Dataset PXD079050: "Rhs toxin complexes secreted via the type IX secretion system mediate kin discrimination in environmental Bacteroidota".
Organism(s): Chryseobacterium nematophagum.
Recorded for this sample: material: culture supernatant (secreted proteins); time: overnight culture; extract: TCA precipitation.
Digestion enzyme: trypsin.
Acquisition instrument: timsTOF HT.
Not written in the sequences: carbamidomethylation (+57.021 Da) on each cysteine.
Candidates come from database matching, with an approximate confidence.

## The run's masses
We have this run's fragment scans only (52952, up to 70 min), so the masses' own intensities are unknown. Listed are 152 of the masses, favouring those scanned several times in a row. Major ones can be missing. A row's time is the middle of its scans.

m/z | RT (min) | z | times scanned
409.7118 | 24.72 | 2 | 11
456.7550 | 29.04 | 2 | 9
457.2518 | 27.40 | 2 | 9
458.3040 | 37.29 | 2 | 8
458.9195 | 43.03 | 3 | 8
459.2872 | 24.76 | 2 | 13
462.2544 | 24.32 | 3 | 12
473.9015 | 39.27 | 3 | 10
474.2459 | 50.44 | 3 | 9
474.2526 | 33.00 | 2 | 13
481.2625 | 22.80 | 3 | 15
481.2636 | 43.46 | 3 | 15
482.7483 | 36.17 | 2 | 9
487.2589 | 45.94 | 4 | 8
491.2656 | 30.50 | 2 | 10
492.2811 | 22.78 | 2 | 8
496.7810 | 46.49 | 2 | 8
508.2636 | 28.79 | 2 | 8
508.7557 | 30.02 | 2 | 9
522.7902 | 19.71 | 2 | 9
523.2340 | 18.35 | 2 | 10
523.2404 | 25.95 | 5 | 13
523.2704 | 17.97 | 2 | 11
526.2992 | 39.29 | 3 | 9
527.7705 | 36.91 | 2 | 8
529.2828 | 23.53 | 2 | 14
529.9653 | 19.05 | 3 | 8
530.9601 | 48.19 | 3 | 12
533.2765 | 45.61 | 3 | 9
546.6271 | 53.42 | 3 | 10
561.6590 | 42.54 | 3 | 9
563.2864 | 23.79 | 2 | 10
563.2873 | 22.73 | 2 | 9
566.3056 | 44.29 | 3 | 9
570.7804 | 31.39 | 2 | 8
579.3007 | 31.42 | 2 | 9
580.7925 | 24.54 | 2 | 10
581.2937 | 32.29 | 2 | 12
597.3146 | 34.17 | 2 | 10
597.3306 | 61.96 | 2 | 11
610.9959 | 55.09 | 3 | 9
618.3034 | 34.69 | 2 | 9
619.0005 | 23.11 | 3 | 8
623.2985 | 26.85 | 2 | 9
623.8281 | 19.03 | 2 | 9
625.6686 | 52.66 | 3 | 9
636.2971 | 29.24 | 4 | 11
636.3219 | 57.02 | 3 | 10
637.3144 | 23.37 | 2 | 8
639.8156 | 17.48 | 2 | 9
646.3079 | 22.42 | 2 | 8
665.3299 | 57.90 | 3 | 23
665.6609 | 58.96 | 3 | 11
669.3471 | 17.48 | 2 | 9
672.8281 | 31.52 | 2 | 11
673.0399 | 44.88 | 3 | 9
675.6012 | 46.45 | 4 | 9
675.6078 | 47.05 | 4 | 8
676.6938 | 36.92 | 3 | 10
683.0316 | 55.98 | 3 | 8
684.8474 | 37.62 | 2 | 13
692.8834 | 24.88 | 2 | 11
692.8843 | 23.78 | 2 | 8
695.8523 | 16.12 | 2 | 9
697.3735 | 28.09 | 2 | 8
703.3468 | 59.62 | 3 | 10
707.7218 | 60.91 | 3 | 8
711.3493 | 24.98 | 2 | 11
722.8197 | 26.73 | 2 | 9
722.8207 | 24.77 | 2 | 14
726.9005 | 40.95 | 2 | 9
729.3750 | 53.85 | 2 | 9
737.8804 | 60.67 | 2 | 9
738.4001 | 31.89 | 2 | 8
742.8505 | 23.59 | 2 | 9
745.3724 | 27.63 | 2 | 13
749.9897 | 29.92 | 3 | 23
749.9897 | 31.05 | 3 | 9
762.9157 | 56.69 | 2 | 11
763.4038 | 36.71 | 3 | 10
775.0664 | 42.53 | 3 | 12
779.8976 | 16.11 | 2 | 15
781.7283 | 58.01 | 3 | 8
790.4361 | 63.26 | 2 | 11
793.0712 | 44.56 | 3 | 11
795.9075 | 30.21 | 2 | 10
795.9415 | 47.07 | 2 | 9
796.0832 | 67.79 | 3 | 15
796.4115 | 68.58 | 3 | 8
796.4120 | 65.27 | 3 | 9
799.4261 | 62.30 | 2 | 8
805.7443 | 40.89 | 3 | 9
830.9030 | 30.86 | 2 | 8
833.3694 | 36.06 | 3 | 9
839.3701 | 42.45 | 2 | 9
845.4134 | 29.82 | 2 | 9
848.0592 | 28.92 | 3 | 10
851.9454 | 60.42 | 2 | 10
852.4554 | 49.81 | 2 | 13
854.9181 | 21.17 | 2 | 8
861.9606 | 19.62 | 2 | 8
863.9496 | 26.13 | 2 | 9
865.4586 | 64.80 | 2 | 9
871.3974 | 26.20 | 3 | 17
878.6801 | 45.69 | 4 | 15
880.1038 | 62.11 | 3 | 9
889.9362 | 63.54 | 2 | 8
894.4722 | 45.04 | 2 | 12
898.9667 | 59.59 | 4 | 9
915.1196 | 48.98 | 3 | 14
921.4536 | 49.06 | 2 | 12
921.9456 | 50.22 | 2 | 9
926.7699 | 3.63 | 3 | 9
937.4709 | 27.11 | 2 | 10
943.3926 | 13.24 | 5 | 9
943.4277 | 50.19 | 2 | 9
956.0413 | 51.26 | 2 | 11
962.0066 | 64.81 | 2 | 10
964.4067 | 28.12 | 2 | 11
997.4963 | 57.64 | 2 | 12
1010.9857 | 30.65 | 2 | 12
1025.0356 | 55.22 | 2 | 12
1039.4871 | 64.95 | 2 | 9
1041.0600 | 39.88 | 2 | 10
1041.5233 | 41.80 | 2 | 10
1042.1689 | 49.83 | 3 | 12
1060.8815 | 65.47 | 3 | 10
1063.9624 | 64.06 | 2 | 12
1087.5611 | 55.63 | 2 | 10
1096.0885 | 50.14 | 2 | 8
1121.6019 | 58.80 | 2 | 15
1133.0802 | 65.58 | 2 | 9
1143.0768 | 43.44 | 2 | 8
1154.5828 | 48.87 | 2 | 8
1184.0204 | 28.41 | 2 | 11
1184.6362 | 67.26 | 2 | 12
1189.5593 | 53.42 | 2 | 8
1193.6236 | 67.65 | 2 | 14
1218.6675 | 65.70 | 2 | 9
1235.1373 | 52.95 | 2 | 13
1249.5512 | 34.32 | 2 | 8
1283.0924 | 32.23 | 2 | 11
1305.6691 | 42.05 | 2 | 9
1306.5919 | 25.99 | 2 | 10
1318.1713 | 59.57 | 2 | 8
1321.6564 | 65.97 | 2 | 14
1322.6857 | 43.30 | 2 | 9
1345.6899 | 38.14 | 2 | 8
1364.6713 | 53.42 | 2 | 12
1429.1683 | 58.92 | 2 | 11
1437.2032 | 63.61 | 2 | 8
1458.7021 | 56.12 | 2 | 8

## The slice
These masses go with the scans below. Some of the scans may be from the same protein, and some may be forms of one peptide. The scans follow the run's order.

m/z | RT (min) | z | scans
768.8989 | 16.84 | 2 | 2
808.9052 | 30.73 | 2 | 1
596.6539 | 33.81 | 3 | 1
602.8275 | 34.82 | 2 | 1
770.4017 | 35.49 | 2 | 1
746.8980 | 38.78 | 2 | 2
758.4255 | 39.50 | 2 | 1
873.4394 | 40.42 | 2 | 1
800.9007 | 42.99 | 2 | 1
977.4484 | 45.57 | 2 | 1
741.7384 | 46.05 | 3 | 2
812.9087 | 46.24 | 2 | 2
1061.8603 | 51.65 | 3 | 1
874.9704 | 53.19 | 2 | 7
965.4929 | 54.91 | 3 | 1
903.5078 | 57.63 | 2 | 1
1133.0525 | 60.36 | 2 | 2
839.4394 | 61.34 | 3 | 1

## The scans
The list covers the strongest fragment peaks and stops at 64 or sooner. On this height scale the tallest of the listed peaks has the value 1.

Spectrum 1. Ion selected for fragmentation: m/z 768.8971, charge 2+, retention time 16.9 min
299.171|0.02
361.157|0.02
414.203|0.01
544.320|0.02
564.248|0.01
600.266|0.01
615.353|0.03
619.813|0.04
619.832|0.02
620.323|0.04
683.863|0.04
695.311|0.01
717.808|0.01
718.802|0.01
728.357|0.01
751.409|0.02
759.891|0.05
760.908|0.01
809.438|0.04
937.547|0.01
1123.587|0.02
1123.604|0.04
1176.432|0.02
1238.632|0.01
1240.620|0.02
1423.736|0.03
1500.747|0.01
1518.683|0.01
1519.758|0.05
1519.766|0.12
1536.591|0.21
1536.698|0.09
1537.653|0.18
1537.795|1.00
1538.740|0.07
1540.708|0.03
First choice: unidentified

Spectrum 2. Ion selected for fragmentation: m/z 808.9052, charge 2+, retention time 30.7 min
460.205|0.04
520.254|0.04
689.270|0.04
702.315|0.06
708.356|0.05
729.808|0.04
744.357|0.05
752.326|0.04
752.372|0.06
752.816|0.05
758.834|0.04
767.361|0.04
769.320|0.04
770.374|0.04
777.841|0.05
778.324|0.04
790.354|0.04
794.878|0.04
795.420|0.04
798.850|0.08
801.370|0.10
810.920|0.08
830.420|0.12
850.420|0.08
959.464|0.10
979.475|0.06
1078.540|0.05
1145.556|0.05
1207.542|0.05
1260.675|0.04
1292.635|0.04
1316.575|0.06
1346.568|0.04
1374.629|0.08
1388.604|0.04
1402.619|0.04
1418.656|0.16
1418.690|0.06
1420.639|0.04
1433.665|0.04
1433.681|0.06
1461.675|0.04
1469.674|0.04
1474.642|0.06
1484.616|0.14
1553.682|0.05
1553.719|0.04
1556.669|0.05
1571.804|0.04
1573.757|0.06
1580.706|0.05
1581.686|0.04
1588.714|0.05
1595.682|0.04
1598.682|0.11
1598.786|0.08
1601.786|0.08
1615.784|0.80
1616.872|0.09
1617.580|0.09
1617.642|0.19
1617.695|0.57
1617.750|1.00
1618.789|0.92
First choice: VVSGESVEPNVGNAMK
Conf.: good, 90%
Source protein: Large ribosomal subunit protein uL2 (rplB, A0A3M7LHS9)
Annotated peaks: y5 520.254; y8 830.420; y9 959.464; y11 1145.556; y14 1418.656

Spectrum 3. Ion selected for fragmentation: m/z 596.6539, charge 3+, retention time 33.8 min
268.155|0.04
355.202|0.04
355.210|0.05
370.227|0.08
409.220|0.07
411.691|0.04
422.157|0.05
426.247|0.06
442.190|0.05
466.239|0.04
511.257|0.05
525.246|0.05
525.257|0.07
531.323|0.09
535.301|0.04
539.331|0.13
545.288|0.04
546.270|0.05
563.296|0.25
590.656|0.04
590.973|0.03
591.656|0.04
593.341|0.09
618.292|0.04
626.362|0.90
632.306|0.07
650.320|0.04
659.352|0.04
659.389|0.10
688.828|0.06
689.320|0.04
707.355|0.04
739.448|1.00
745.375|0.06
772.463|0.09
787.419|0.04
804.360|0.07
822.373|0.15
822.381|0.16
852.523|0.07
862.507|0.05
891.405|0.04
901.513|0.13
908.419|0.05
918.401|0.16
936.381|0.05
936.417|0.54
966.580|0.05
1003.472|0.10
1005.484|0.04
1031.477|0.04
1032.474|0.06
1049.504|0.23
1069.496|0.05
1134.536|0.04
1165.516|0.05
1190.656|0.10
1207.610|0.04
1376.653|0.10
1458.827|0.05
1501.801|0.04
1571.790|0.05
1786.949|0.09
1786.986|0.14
First choice: PHTNISGDNIISLAHAK
Conf.: good, 95%
Source protein: Cell division ATP-binding protein FtsE (D1632_17780, A0A3M7L6C7)
Annotated peaks: y3 355.210; y7 2+ 370.227; y4-NH3 409.220; b8 2+ 411.691; y4 426.247; int HTNI 466.239; b10 2+ 525.257; a5 535.301; y5 539.331; b5-H2O 545.288; b5-NH3 546.270; b5 563.296; parent-H2O 3+ 590.656; parent-NH3 3+ 590.973; y6 626.362; b6 650.320; b7 707.355; y7 739.448; b8-H2O 804.360; b8 822.373; y8 852.523; a9 908.419; b9-H2O 918.401; b9 936.417; y9 966.580; b10-NH3 1032.474; b10 1049.504
Probably mixed in: YEELQVTVGR (2+), giving b3 422.157; y5 531.323; y6 659.389; y8 901.513

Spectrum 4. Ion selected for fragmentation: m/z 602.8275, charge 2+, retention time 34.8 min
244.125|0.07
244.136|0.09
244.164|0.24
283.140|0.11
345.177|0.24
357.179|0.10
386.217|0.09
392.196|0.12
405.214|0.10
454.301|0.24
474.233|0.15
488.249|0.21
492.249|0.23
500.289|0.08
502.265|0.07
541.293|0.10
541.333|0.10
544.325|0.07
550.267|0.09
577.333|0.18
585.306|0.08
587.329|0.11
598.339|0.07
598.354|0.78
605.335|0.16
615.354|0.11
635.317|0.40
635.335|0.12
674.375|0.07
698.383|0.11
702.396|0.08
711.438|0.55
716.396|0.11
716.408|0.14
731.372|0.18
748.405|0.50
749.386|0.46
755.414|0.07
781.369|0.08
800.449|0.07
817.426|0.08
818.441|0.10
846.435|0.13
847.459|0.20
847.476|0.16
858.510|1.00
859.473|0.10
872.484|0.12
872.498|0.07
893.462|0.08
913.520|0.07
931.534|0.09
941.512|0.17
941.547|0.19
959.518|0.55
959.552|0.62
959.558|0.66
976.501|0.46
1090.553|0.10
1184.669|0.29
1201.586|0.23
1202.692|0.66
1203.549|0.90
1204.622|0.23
First choice: INEVLGSVNMK via the M+1 peak
Conf.: firm, 99%
Source protein: Cell division ATP-binding protein FtsE (D1632_17780, A0A3M7L6C7)
Annotated peaks: b3 357.179; y3 392.196; y4-NH3 474.233; y6 635.317; y7-NH3 731.372; y7 748.405; y8 847.476; y9 976.501; y10 1090.553

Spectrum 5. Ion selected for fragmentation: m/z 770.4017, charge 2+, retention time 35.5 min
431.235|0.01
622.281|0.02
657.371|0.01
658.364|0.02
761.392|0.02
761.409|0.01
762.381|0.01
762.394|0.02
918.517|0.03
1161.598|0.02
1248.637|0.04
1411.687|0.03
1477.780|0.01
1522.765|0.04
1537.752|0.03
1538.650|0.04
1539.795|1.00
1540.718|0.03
First choice: KYSNEFLNIGAGAR
Conf.: good, 90%
Source protein: PorV/PorQ family protein (D1631_04900, A0A3M7LFF3)
Annotated peaks: y5 431.235; b5 622.281; y7 658.364; parent-H2O 2+ 761.392; y9 918.517; y11 1161.598; y12 1248.637; y13 1411.687; parent 1539.795

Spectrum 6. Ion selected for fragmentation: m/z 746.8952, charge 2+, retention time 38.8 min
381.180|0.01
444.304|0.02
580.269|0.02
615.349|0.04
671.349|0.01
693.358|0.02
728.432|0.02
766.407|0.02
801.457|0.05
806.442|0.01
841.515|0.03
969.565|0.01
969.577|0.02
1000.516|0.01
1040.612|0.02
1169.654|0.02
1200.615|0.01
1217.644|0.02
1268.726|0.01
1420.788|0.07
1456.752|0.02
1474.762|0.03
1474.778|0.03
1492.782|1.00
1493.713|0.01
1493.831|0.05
First choice: FQSITDIEDLRR
Conf.: good, 90%
Source protein: PorV/PorQ family protein (D1631_04900, A0A3M7LFF3)
Annotated peaks: y3 444.304; y5-NH3 671.349; y6 801.457; y8-NH3 1000.516; y10-NH3 1200.615; y10 1217.644; parent 1492.782

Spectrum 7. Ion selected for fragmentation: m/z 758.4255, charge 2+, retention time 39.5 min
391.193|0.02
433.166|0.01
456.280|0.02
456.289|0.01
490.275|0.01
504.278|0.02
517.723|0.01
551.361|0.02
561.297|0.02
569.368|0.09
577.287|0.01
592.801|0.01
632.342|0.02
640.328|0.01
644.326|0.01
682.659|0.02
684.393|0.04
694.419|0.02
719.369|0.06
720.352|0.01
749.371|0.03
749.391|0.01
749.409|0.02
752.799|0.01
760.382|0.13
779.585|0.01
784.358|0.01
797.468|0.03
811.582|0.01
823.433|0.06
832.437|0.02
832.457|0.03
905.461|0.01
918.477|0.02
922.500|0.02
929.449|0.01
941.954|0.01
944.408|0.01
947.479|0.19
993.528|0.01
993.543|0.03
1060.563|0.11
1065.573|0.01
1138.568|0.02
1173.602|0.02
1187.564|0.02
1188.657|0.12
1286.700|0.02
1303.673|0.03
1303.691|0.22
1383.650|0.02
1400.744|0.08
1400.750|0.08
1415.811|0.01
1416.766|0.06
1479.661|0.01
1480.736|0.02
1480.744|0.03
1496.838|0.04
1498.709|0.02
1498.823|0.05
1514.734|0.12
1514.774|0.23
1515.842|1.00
First choice: VLDKIDLSQIESR
Conf.: firm, 99%
Source protein: Translation initiation factor IF-2 (infB, A0A3M7LEB2)
Annotated peaks: y3 391.193; b4 456.280; y4 504.278; b5-H2O 551.361; b5 569.368; y5 632.342; b6 684.393; y6 719.369; parent-H2O 2+ 749.409; b7 797.468; y7 832.457; y8 947.479; y9 1060.563; y10 1188.657; y11 1303.691; y12 1416.766; parent 1515.842

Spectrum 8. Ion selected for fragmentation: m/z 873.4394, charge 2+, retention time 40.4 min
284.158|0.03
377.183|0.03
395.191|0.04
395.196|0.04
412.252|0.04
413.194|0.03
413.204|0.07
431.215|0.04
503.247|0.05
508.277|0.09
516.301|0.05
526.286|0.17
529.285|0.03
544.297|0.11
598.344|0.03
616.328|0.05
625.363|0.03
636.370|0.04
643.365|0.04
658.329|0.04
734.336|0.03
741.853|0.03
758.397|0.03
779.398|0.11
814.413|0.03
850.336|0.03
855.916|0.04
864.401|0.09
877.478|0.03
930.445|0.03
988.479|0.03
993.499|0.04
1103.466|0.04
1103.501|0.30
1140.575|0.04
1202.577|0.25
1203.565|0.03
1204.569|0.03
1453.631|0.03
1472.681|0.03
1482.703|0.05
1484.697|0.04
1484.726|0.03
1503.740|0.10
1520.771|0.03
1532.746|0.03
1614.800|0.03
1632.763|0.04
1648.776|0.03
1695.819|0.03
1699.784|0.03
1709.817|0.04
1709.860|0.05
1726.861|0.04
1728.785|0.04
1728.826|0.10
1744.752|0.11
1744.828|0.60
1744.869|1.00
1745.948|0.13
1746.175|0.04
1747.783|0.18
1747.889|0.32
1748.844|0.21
First choice: ELSTIVN[+0.9840]GEEFNPAPK
Conf.: good, 90%
Source protein: PorV/PorQ family protein (D1631_04900, A0A3M7LFF3)
Annotated peaks: y4 412.252; b4-H2O 413.204; b4 431.215; a5 516.301; b5-H2O 526.286; b5 544.297; b6-H2O 625.363; b6 643.365; y12 2+ 658.329; b7 758.397; y9 988.479; y10 1103.501; y11 1202.577; b11-NH3 1203.565; b11-NH3 iso1 1204.569; b14-H2O 1484.697; y14 1503.740

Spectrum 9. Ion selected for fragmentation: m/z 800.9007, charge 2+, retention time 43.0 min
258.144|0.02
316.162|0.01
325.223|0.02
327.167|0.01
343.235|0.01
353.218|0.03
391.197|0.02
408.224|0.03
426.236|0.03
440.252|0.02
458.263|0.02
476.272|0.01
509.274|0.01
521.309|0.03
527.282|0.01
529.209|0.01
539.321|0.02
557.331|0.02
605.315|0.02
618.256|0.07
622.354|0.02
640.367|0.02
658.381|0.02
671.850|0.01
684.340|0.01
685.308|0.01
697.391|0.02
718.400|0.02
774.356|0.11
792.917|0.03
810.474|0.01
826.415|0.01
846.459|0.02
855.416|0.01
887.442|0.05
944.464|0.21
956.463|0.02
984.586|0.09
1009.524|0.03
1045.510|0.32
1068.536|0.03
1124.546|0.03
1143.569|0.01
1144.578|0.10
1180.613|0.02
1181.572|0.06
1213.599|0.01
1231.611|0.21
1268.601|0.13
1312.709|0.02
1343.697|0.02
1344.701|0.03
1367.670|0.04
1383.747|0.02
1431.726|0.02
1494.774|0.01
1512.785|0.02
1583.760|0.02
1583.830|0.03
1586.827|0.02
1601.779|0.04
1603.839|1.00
First choice: no reliable match

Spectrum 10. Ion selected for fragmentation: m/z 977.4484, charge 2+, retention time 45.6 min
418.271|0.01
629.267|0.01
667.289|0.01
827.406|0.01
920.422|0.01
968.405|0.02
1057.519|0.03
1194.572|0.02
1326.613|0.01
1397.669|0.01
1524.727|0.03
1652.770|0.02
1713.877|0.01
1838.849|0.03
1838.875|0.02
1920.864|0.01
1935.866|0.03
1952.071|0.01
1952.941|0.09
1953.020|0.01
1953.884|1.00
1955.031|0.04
First choice: DWQGAAMHAEYFESIAK
Conf.: good, 90%
Source protein: PorV/PorQ family protein (D1631_04900, A0A3M7LFF3)
Annotated peaks: y4 418.271; b6 629.267; b9 968.405; y9 1057.519; y10 1194.572; y14 1524.727; y15 1652.770; y16 1838.849; parent 1953.884

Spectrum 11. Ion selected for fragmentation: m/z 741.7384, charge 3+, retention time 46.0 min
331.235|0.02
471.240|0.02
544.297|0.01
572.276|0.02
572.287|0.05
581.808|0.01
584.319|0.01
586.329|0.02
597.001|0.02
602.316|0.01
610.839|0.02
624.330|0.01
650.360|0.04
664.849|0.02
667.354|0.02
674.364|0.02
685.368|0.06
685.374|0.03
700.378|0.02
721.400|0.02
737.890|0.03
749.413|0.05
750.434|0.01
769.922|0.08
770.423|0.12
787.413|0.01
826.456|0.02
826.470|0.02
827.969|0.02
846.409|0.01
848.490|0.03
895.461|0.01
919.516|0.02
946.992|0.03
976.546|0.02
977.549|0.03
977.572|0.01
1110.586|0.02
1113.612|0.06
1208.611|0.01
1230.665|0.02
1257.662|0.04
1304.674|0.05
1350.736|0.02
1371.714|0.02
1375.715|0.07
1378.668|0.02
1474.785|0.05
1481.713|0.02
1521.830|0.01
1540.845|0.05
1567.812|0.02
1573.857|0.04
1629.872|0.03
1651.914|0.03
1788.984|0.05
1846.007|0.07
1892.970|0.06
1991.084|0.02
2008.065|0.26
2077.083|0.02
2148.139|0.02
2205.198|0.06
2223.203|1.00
First choice: TLYGHIPLASGHGAVVGFDLAK
Conf.: firm, 99%
Source protein: Cell division ATP-binding protein FtsE (D1632_17780, A0A3M7L6C7)
Annotated peaks: y3 331.235; b5 572.287; b12 2+ 624.330; y6 650.360; y14 2+ 664.849; b6-H2O 667.354; b6 685.368; y15 2+ 721.400; b15 2+ 737.890; y7 749.413; y16 2+ 769.922; y16 2+ iso1 770.423; b16 2+ 787.413; y17 2+ 826.456; y8 848.490; y9 919.516; b19 2+ 946.992; y10 976.546; b11 1110.586; y11 1113.612; y13 1257.662; b13 1304.674; b14 1375.715; b15 1474.785; y16-NH3 1521.830; b16 1573.857; y17 1651.914; y18 1788.984; y19 1846.007; b19 1892.970; y20-H2O 1991.084; b21 2077.083; parent 2223.203

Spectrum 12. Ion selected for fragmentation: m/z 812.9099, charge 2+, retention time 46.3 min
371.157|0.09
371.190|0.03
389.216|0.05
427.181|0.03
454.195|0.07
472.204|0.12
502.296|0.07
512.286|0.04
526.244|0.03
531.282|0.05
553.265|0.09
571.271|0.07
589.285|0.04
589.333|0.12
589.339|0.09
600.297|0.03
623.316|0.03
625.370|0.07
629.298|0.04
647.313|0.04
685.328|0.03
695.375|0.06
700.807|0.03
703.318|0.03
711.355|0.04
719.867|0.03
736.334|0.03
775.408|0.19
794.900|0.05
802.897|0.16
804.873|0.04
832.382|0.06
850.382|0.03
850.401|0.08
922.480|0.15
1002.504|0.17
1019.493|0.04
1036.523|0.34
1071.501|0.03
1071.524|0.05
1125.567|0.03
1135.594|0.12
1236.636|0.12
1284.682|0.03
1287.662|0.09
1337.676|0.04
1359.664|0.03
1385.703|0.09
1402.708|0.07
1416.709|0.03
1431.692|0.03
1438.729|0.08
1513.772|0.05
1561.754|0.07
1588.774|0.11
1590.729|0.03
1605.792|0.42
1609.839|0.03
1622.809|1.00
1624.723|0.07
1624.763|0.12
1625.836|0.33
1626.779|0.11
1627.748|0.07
First choice: DATTTVNFWSINQK
Conf.: firm, 99%
Source protein: PorV/PorQ family protein (D1631_04900, A0A3M7LFF3)
Annotated peaks: b4-H2O 371.157; y3 389.216; b5-H2O 472.204; y4 502.296; b6-H2O 571.271; b6 589.285; y5 589.333; b7-H2O 685.328; b7 703.318; y12-NH3 2+ 711.355; y12 2+ 719.867; y6 775.408; b8-H2O 832.382; b8 850.401; y7 922.480; y8-NH3 1019.493; y8 1036.523; y9 1135.594; y10 1236.636; y11 1337.676; y12 1438.729

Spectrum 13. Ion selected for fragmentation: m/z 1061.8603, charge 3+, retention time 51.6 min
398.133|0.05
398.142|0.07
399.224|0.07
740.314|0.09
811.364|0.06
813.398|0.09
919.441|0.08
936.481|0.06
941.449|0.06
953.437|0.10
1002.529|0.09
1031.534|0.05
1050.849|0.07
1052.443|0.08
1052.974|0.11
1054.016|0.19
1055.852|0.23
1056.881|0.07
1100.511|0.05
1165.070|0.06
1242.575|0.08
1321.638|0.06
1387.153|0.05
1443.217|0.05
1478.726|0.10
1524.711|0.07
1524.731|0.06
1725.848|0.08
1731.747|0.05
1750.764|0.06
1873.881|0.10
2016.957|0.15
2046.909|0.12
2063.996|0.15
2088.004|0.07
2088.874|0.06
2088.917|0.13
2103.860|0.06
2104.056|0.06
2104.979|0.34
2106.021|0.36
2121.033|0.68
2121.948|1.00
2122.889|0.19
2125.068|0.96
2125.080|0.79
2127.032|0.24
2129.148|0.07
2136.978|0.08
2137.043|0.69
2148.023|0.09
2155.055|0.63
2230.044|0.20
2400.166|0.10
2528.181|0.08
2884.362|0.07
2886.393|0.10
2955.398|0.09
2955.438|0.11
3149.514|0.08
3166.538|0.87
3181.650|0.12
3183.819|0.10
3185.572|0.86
First choice: QVALENGAAVVMATHDYHMIQNFPGEAIR via the M+1 peak
Conf.: speculative, 35%
Lower-ranked matches: QVALEN[+0.9840]GAAVVMATHDYHMIQNFPGEAIR (speculative, 5%); other (tentative, 60%)
The extra dalton could be deamidation or an isotope peak.
Source protein: Cell division ATP-binding protein FtsE (D1632_17780, A0A3M7L6C7), if the peptide is right
Annotated peaks for the leading candidate: b10-NH3 936.481; y9 1031.534; parent-NH3 3+ 1055.852; y20 2+ 1165.070; y24 2+ 1321.638; y19 2230.044; y21 2400.166; y23 2528.181; y26 2884.362; y27 2955.438

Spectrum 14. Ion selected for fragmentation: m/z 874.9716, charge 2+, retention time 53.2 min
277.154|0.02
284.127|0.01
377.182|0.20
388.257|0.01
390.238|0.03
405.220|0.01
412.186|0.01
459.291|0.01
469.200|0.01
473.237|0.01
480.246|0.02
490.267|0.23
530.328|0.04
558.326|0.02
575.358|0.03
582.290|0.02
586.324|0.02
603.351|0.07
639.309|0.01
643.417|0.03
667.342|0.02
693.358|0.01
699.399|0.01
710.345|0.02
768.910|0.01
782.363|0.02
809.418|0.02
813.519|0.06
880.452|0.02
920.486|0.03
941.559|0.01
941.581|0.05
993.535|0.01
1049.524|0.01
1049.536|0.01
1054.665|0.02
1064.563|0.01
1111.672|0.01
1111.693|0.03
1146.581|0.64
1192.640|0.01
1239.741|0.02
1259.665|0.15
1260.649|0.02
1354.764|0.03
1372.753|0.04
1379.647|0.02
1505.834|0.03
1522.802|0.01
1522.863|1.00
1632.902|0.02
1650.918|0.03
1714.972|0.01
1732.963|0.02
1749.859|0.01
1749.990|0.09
First choice: NVYILPEGGINVDFAK
Conf.: good, 90%
Source protein: PorV/PorQ family protein (D1631_04900, A0A3M7LFF3)
Annotated peaks: int YI 277.154; int PEG 284.127; b3 377.182; int YIL 390.238; b4-NH3 473.237; y4 480.246; b4 490.267; a5 575.358; b5-NH3 586.324; b5 603.351; y6 693.358; y9 920.486; y10 1049.524; y11 1146.581; y12 1259.665; y13 1372.753
Probably mixed in: VQPADQGLQGLIAAGLAK (2+), giving y4 388.257; y5 459.291; y6 530.328; b6 639.309; y7 643.417; b8 809.418; y9 813.519; y10 941.581; y11 1054.665; y13 1239.741; y14 1354.764; y16 1522.863; y17 1650.918

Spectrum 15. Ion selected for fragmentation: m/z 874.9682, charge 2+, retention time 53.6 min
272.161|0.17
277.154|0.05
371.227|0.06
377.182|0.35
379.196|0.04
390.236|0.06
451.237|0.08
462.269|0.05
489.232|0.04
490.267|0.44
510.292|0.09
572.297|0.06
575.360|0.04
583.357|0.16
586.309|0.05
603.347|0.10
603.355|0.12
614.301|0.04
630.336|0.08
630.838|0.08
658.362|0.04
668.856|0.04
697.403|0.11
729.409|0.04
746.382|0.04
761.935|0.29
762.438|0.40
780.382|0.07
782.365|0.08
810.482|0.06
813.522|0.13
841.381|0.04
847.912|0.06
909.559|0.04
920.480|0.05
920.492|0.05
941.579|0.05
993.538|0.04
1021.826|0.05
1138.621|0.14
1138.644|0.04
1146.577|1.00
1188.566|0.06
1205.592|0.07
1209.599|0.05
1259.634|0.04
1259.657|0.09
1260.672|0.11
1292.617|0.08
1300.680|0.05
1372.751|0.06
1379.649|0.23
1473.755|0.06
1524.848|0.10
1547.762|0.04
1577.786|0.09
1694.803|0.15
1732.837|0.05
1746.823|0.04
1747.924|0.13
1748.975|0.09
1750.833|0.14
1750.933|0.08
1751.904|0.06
Same precursor as scan 14 and at about the same time. Shared peaks include that scan's b3, b4, b5, y9, y11, y12 and y13.
First choice: NVYILPEGGINVDFAK
Conf.: good, 90%
Source protein: PorV/PorQ family protein (D1631_04900, A0A3M7LFF3)
Annotated peaks: b3 377.182; int YIL 390.236; a4 462.269; b4 490.267; b5 603.347; y12 2+ 630.336; y12 2+ iso1 630.838; y9 920.480; y11 1146.577; y12 1259.657; y13 1372.751

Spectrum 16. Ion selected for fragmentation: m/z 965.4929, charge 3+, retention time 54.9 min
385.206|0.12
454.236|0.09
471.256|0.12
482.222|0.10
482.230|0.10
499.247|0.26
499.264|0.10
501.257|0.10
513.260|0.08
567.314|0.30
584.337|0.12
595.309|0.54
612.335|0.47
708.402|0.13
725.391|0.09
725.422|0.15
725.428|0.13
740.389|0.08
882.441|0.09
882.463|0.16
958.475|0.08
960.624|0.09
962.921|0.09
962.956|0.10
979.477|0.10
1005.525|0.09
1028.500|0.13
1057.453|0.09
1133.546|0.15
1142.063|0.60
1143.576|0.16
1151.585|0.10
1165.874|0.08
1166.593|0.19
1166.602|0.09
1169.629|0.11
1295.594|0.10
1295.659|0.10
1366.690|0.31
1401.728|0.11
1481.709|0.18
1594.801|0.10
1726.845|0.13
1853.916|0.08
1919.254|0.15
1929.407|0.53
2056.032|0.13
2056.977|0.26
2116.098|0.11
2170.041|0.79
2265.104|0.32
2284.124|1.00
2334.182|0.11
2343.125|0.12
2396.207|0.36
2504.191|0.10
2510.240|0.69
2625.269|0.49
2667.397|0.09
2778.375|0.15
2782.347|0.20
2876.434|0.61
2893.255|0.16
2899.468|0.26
First choice: LGVDNILNTTQMIDAEGNIDYDKITK
Conf.: firm, 99%
Source protein: PorV/PorQ family protein (D1631_04900, A0A3M7LFF3)
Annotated peaks: b4 385.206; a5 471.256; b5-NH3 482.222; b5 499.247; a6 584.337; b6-NH3 595.309; b6 612.335; b7-NH3 708.402; b7 725.422; y7 882.463; y18 2+ 1028.500; y20-NH3 2+ 1133.546; y20 2+ 1142.063; y10 1166.602; b11 1169.629; y11 1295.659; y12 1366.690; y13 1481.709; y14 1594.801; y16 1853.916; y19 2170.041; y20-H2O 2265.104; y21 2396.207; y22 2510.240; y23 2625.269

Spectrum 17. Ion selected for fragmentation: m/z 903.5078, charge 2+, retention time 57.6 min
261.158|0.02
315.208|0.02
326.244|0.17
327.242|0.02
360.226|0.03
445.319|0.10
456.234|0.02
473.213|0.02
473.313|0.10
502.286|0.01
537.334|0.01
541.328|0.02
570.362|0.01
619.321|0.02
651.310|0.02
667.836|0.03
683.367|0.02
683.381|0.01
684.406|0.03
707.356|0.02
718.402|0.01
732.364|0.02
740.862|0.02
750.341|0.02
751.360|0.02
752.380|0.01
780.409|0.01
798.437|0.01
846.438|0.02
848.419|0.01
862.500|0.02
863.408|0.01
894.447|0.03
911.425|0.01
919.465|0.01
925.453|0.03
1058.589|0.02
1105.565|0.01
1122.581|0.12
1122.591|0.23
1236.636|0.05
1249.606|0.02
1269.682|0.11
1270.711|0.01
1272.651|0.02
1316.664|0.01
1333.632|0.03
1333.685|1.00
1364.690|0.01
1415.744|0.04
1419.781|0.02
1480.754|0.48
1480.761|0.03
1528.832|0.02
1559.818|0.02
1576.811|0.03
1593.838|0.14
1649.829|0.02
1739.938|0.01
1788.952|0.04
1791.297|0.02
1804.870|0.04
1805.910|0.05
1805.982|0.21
First choice: IVLFPNPVENM[+15.9949]LYIK
Conf.: good, 90%
Source protein: T9SS C-terminal target domain-containing protein (D1632_00665, A0A3M7LE75)
Annotated peaks: int LF 261.158; b3 326.244; int VLF 360.226; a4 445.319; b4 473.313; b5 570.362; int PNPVEN 651.310; y5 683.381; b6 684.406; y12-NH3 2+ 732.364; y9-CH4SO 1058.589; y9-NH3 1105.565; y9 1122.591; y10 1236.636; y11-CH4SO 1269.682; y11-NH3 1316.664; y11 1333.685; y12 1480.754; y13-NH3 1576.811; y13 1593.838; parent 1805.982

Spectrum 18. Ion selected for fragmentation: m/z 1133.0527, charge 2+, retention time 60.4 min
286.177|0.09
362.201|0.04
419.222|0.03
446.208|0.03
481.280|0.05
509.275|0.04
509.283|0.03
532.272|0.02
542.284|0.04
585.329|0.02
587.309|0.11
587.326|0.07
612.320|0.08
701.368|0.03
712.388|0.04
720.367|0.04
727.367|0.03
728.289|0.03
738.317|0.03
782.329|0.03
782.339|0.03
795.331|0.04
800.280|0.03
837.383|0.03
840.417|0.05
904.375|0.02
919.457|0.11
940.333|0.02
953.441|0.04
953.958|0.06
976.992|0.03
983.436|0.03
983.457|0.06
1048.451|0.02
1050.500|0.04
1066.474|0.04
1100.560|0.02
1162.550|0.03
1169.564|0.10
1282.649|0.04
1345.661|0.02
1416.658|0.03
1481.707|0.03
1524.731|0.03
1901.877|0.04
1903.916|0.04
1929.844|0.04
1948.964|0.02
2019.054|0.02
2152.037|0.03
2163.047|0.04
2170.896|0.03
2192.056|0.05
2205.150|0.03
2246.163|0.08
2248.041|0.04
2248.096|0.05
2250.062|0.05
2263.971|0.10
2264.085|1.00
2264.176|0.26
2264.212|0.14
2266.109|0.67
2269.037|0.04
First choice: FSQSDYAALLSYAFNPAGNTK
Conf.: good, 90%
Source protein: PorV/PorQ family protein (D1631_04900, A0A3M7LFF3)
Annotated peaks: y3 362.201; y4 419.222; y6 587.309; y7 701.368; b6 728.289; y9 919.457; b9 983.457; y20-H2O 2+ 1050.500; y11 1169.564; y12 1282.649; b18 1903.916

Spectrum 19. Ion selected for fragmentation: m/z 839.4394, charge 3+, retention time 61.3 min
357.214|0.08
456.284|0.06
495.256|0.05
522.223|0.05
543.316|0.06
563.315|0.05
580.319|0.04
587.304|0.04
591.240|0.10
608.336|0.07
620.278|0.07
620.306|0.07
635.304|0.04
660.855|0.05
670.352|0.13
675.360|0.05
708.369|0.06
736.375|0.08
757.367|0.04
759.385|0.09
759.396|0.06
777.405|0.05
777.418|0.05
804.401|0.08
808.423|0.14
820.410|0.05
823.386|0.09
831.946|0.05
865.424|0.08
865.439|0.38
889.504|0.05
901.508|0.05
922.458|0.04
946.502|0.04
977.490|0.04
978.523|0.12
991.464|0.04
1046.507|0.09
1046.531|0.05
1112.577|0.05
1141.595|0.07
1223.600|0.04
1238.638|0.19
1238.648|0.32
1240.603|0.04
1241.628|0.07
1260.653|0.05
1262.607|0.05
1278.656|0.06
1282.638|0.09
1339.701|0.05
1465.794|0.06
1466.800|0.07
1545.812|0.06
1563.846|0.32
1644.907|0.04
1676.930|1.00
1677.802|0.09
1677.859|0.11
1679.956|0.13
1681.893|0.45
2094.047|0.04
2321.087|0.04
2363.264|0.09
First choice: TAALVSTDFASITPYLGAELGYQK
Conf.: firm, 99%
Source protein: PorV/PorQ family protein (D1631_04900, A0A3M7LFF3)
Annotated peaks: b4 357.214; b5 456.284; y4 495.256; b6 543.316; y5 608.336; y12 2+ 670.352; b8 759.385; y7 808.423; y8 865.439; b10 977.490; y9 978.523; b11-H2O 1046.507; y10 1141.595; y11 1238.638; b13-H2O 1260.653; b13 1278.656; y12 1339.701

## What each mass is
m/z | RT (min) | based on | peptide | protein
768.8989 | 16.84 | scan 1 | not assigned | -
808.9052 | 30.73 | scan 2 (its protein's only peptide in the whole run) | VVSGESVEPNVGNAMK | rplB (rests on one peptide)
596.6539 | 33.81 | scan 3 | PHTNISGDNIISLAHAK | Cell division ATP-binding protein FtsE (A0A3M7L6C7)
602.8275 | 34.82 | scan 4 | INEVLGSVNMK via the M+1 peak | Cell division ATP-binding protein FtsE (A0A3M7L6C7)
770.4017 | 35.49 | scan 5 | KYSNEFLNIGAGAR | PorV/PorQ family protein (A0A3M7LFF3)
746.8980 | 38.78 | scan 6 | FQSITDIEDLRR | PorV/PorQ family protein (A0A3M7LFF3)
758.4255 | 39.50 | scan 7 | VLDKIDLSQIESR | infB
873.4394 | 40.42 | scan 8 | ELSTIVN[+0.9840]GEEFNPAPK | PorV/PorQ family protein (A0A3M7LFF3)
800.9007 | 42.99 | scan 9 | not assigned | -
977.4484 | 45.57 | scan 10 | DWQGAAMHAEYFESIAK | PorV/PorQ family protein (A0A3M7LFF3)
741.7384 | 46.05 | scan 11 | TLYGHIPLASGHGAVVGFDLAK | Cell division ATP-binding protein FtsE (A0A3M7L6C7)
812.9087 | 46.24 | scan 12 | DATTTVNFWSINQK | PorV/PorQ family protein (A0A3M7LFF3)
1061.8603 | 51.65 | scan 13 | QVALENGAAVVMATHDYHMIQNFPGEAIR via the M+1 peak (only a guess) | Cell division ATP-binding protein FtsE (A0A3M7L6C7), if the peptide is right
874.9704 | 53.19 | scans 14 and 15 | NVYILPEGGINVDFAK | PorV/PorQ family protein (A0A3M7LFF3)
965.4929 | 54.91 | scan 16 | LGVDNILNTTQMIDAEGNIDYDKITK | PorV/PorQ family protein (A0A3M7LFF3)
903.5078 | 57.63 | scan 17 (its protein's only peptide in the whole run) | IVLFPNPVENM[+15.9949]LYIK | T9SS C-terminal target domain-containing protein (A0A3M7LE75) (rests on one peptide)
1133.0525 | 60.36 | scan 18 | FSQSDYAALLSYAFNPAGNTK | PorV/PorQ family protein (A0A3M7LFF3)
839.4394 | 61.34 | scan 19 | TAALVSTDFASITPYLGAELGYQK | PorV/PorQ family protein (A0A3M7LFF3)

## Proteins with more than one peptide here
- Scans 3, 4 and 11: 3 peptides of Cell division ATP-binding protein FtsE (D1632_17780, A0A3M7L6C7). These scans cover residues 2-18, 56-77 and 128-138 of its 236 residues. Scan 13 may belong here too.
- Scans 5, 6, 8, 10, 12, 14, 15, 16, 18 and 19: 9 peptides of PorV/PorQ family protein (D1631_04900, A0A3M7LFF3). These scans cover residues 24-37, 68-84, 106-152, 197-226, 249-288 and 299-310 of its 360 residues.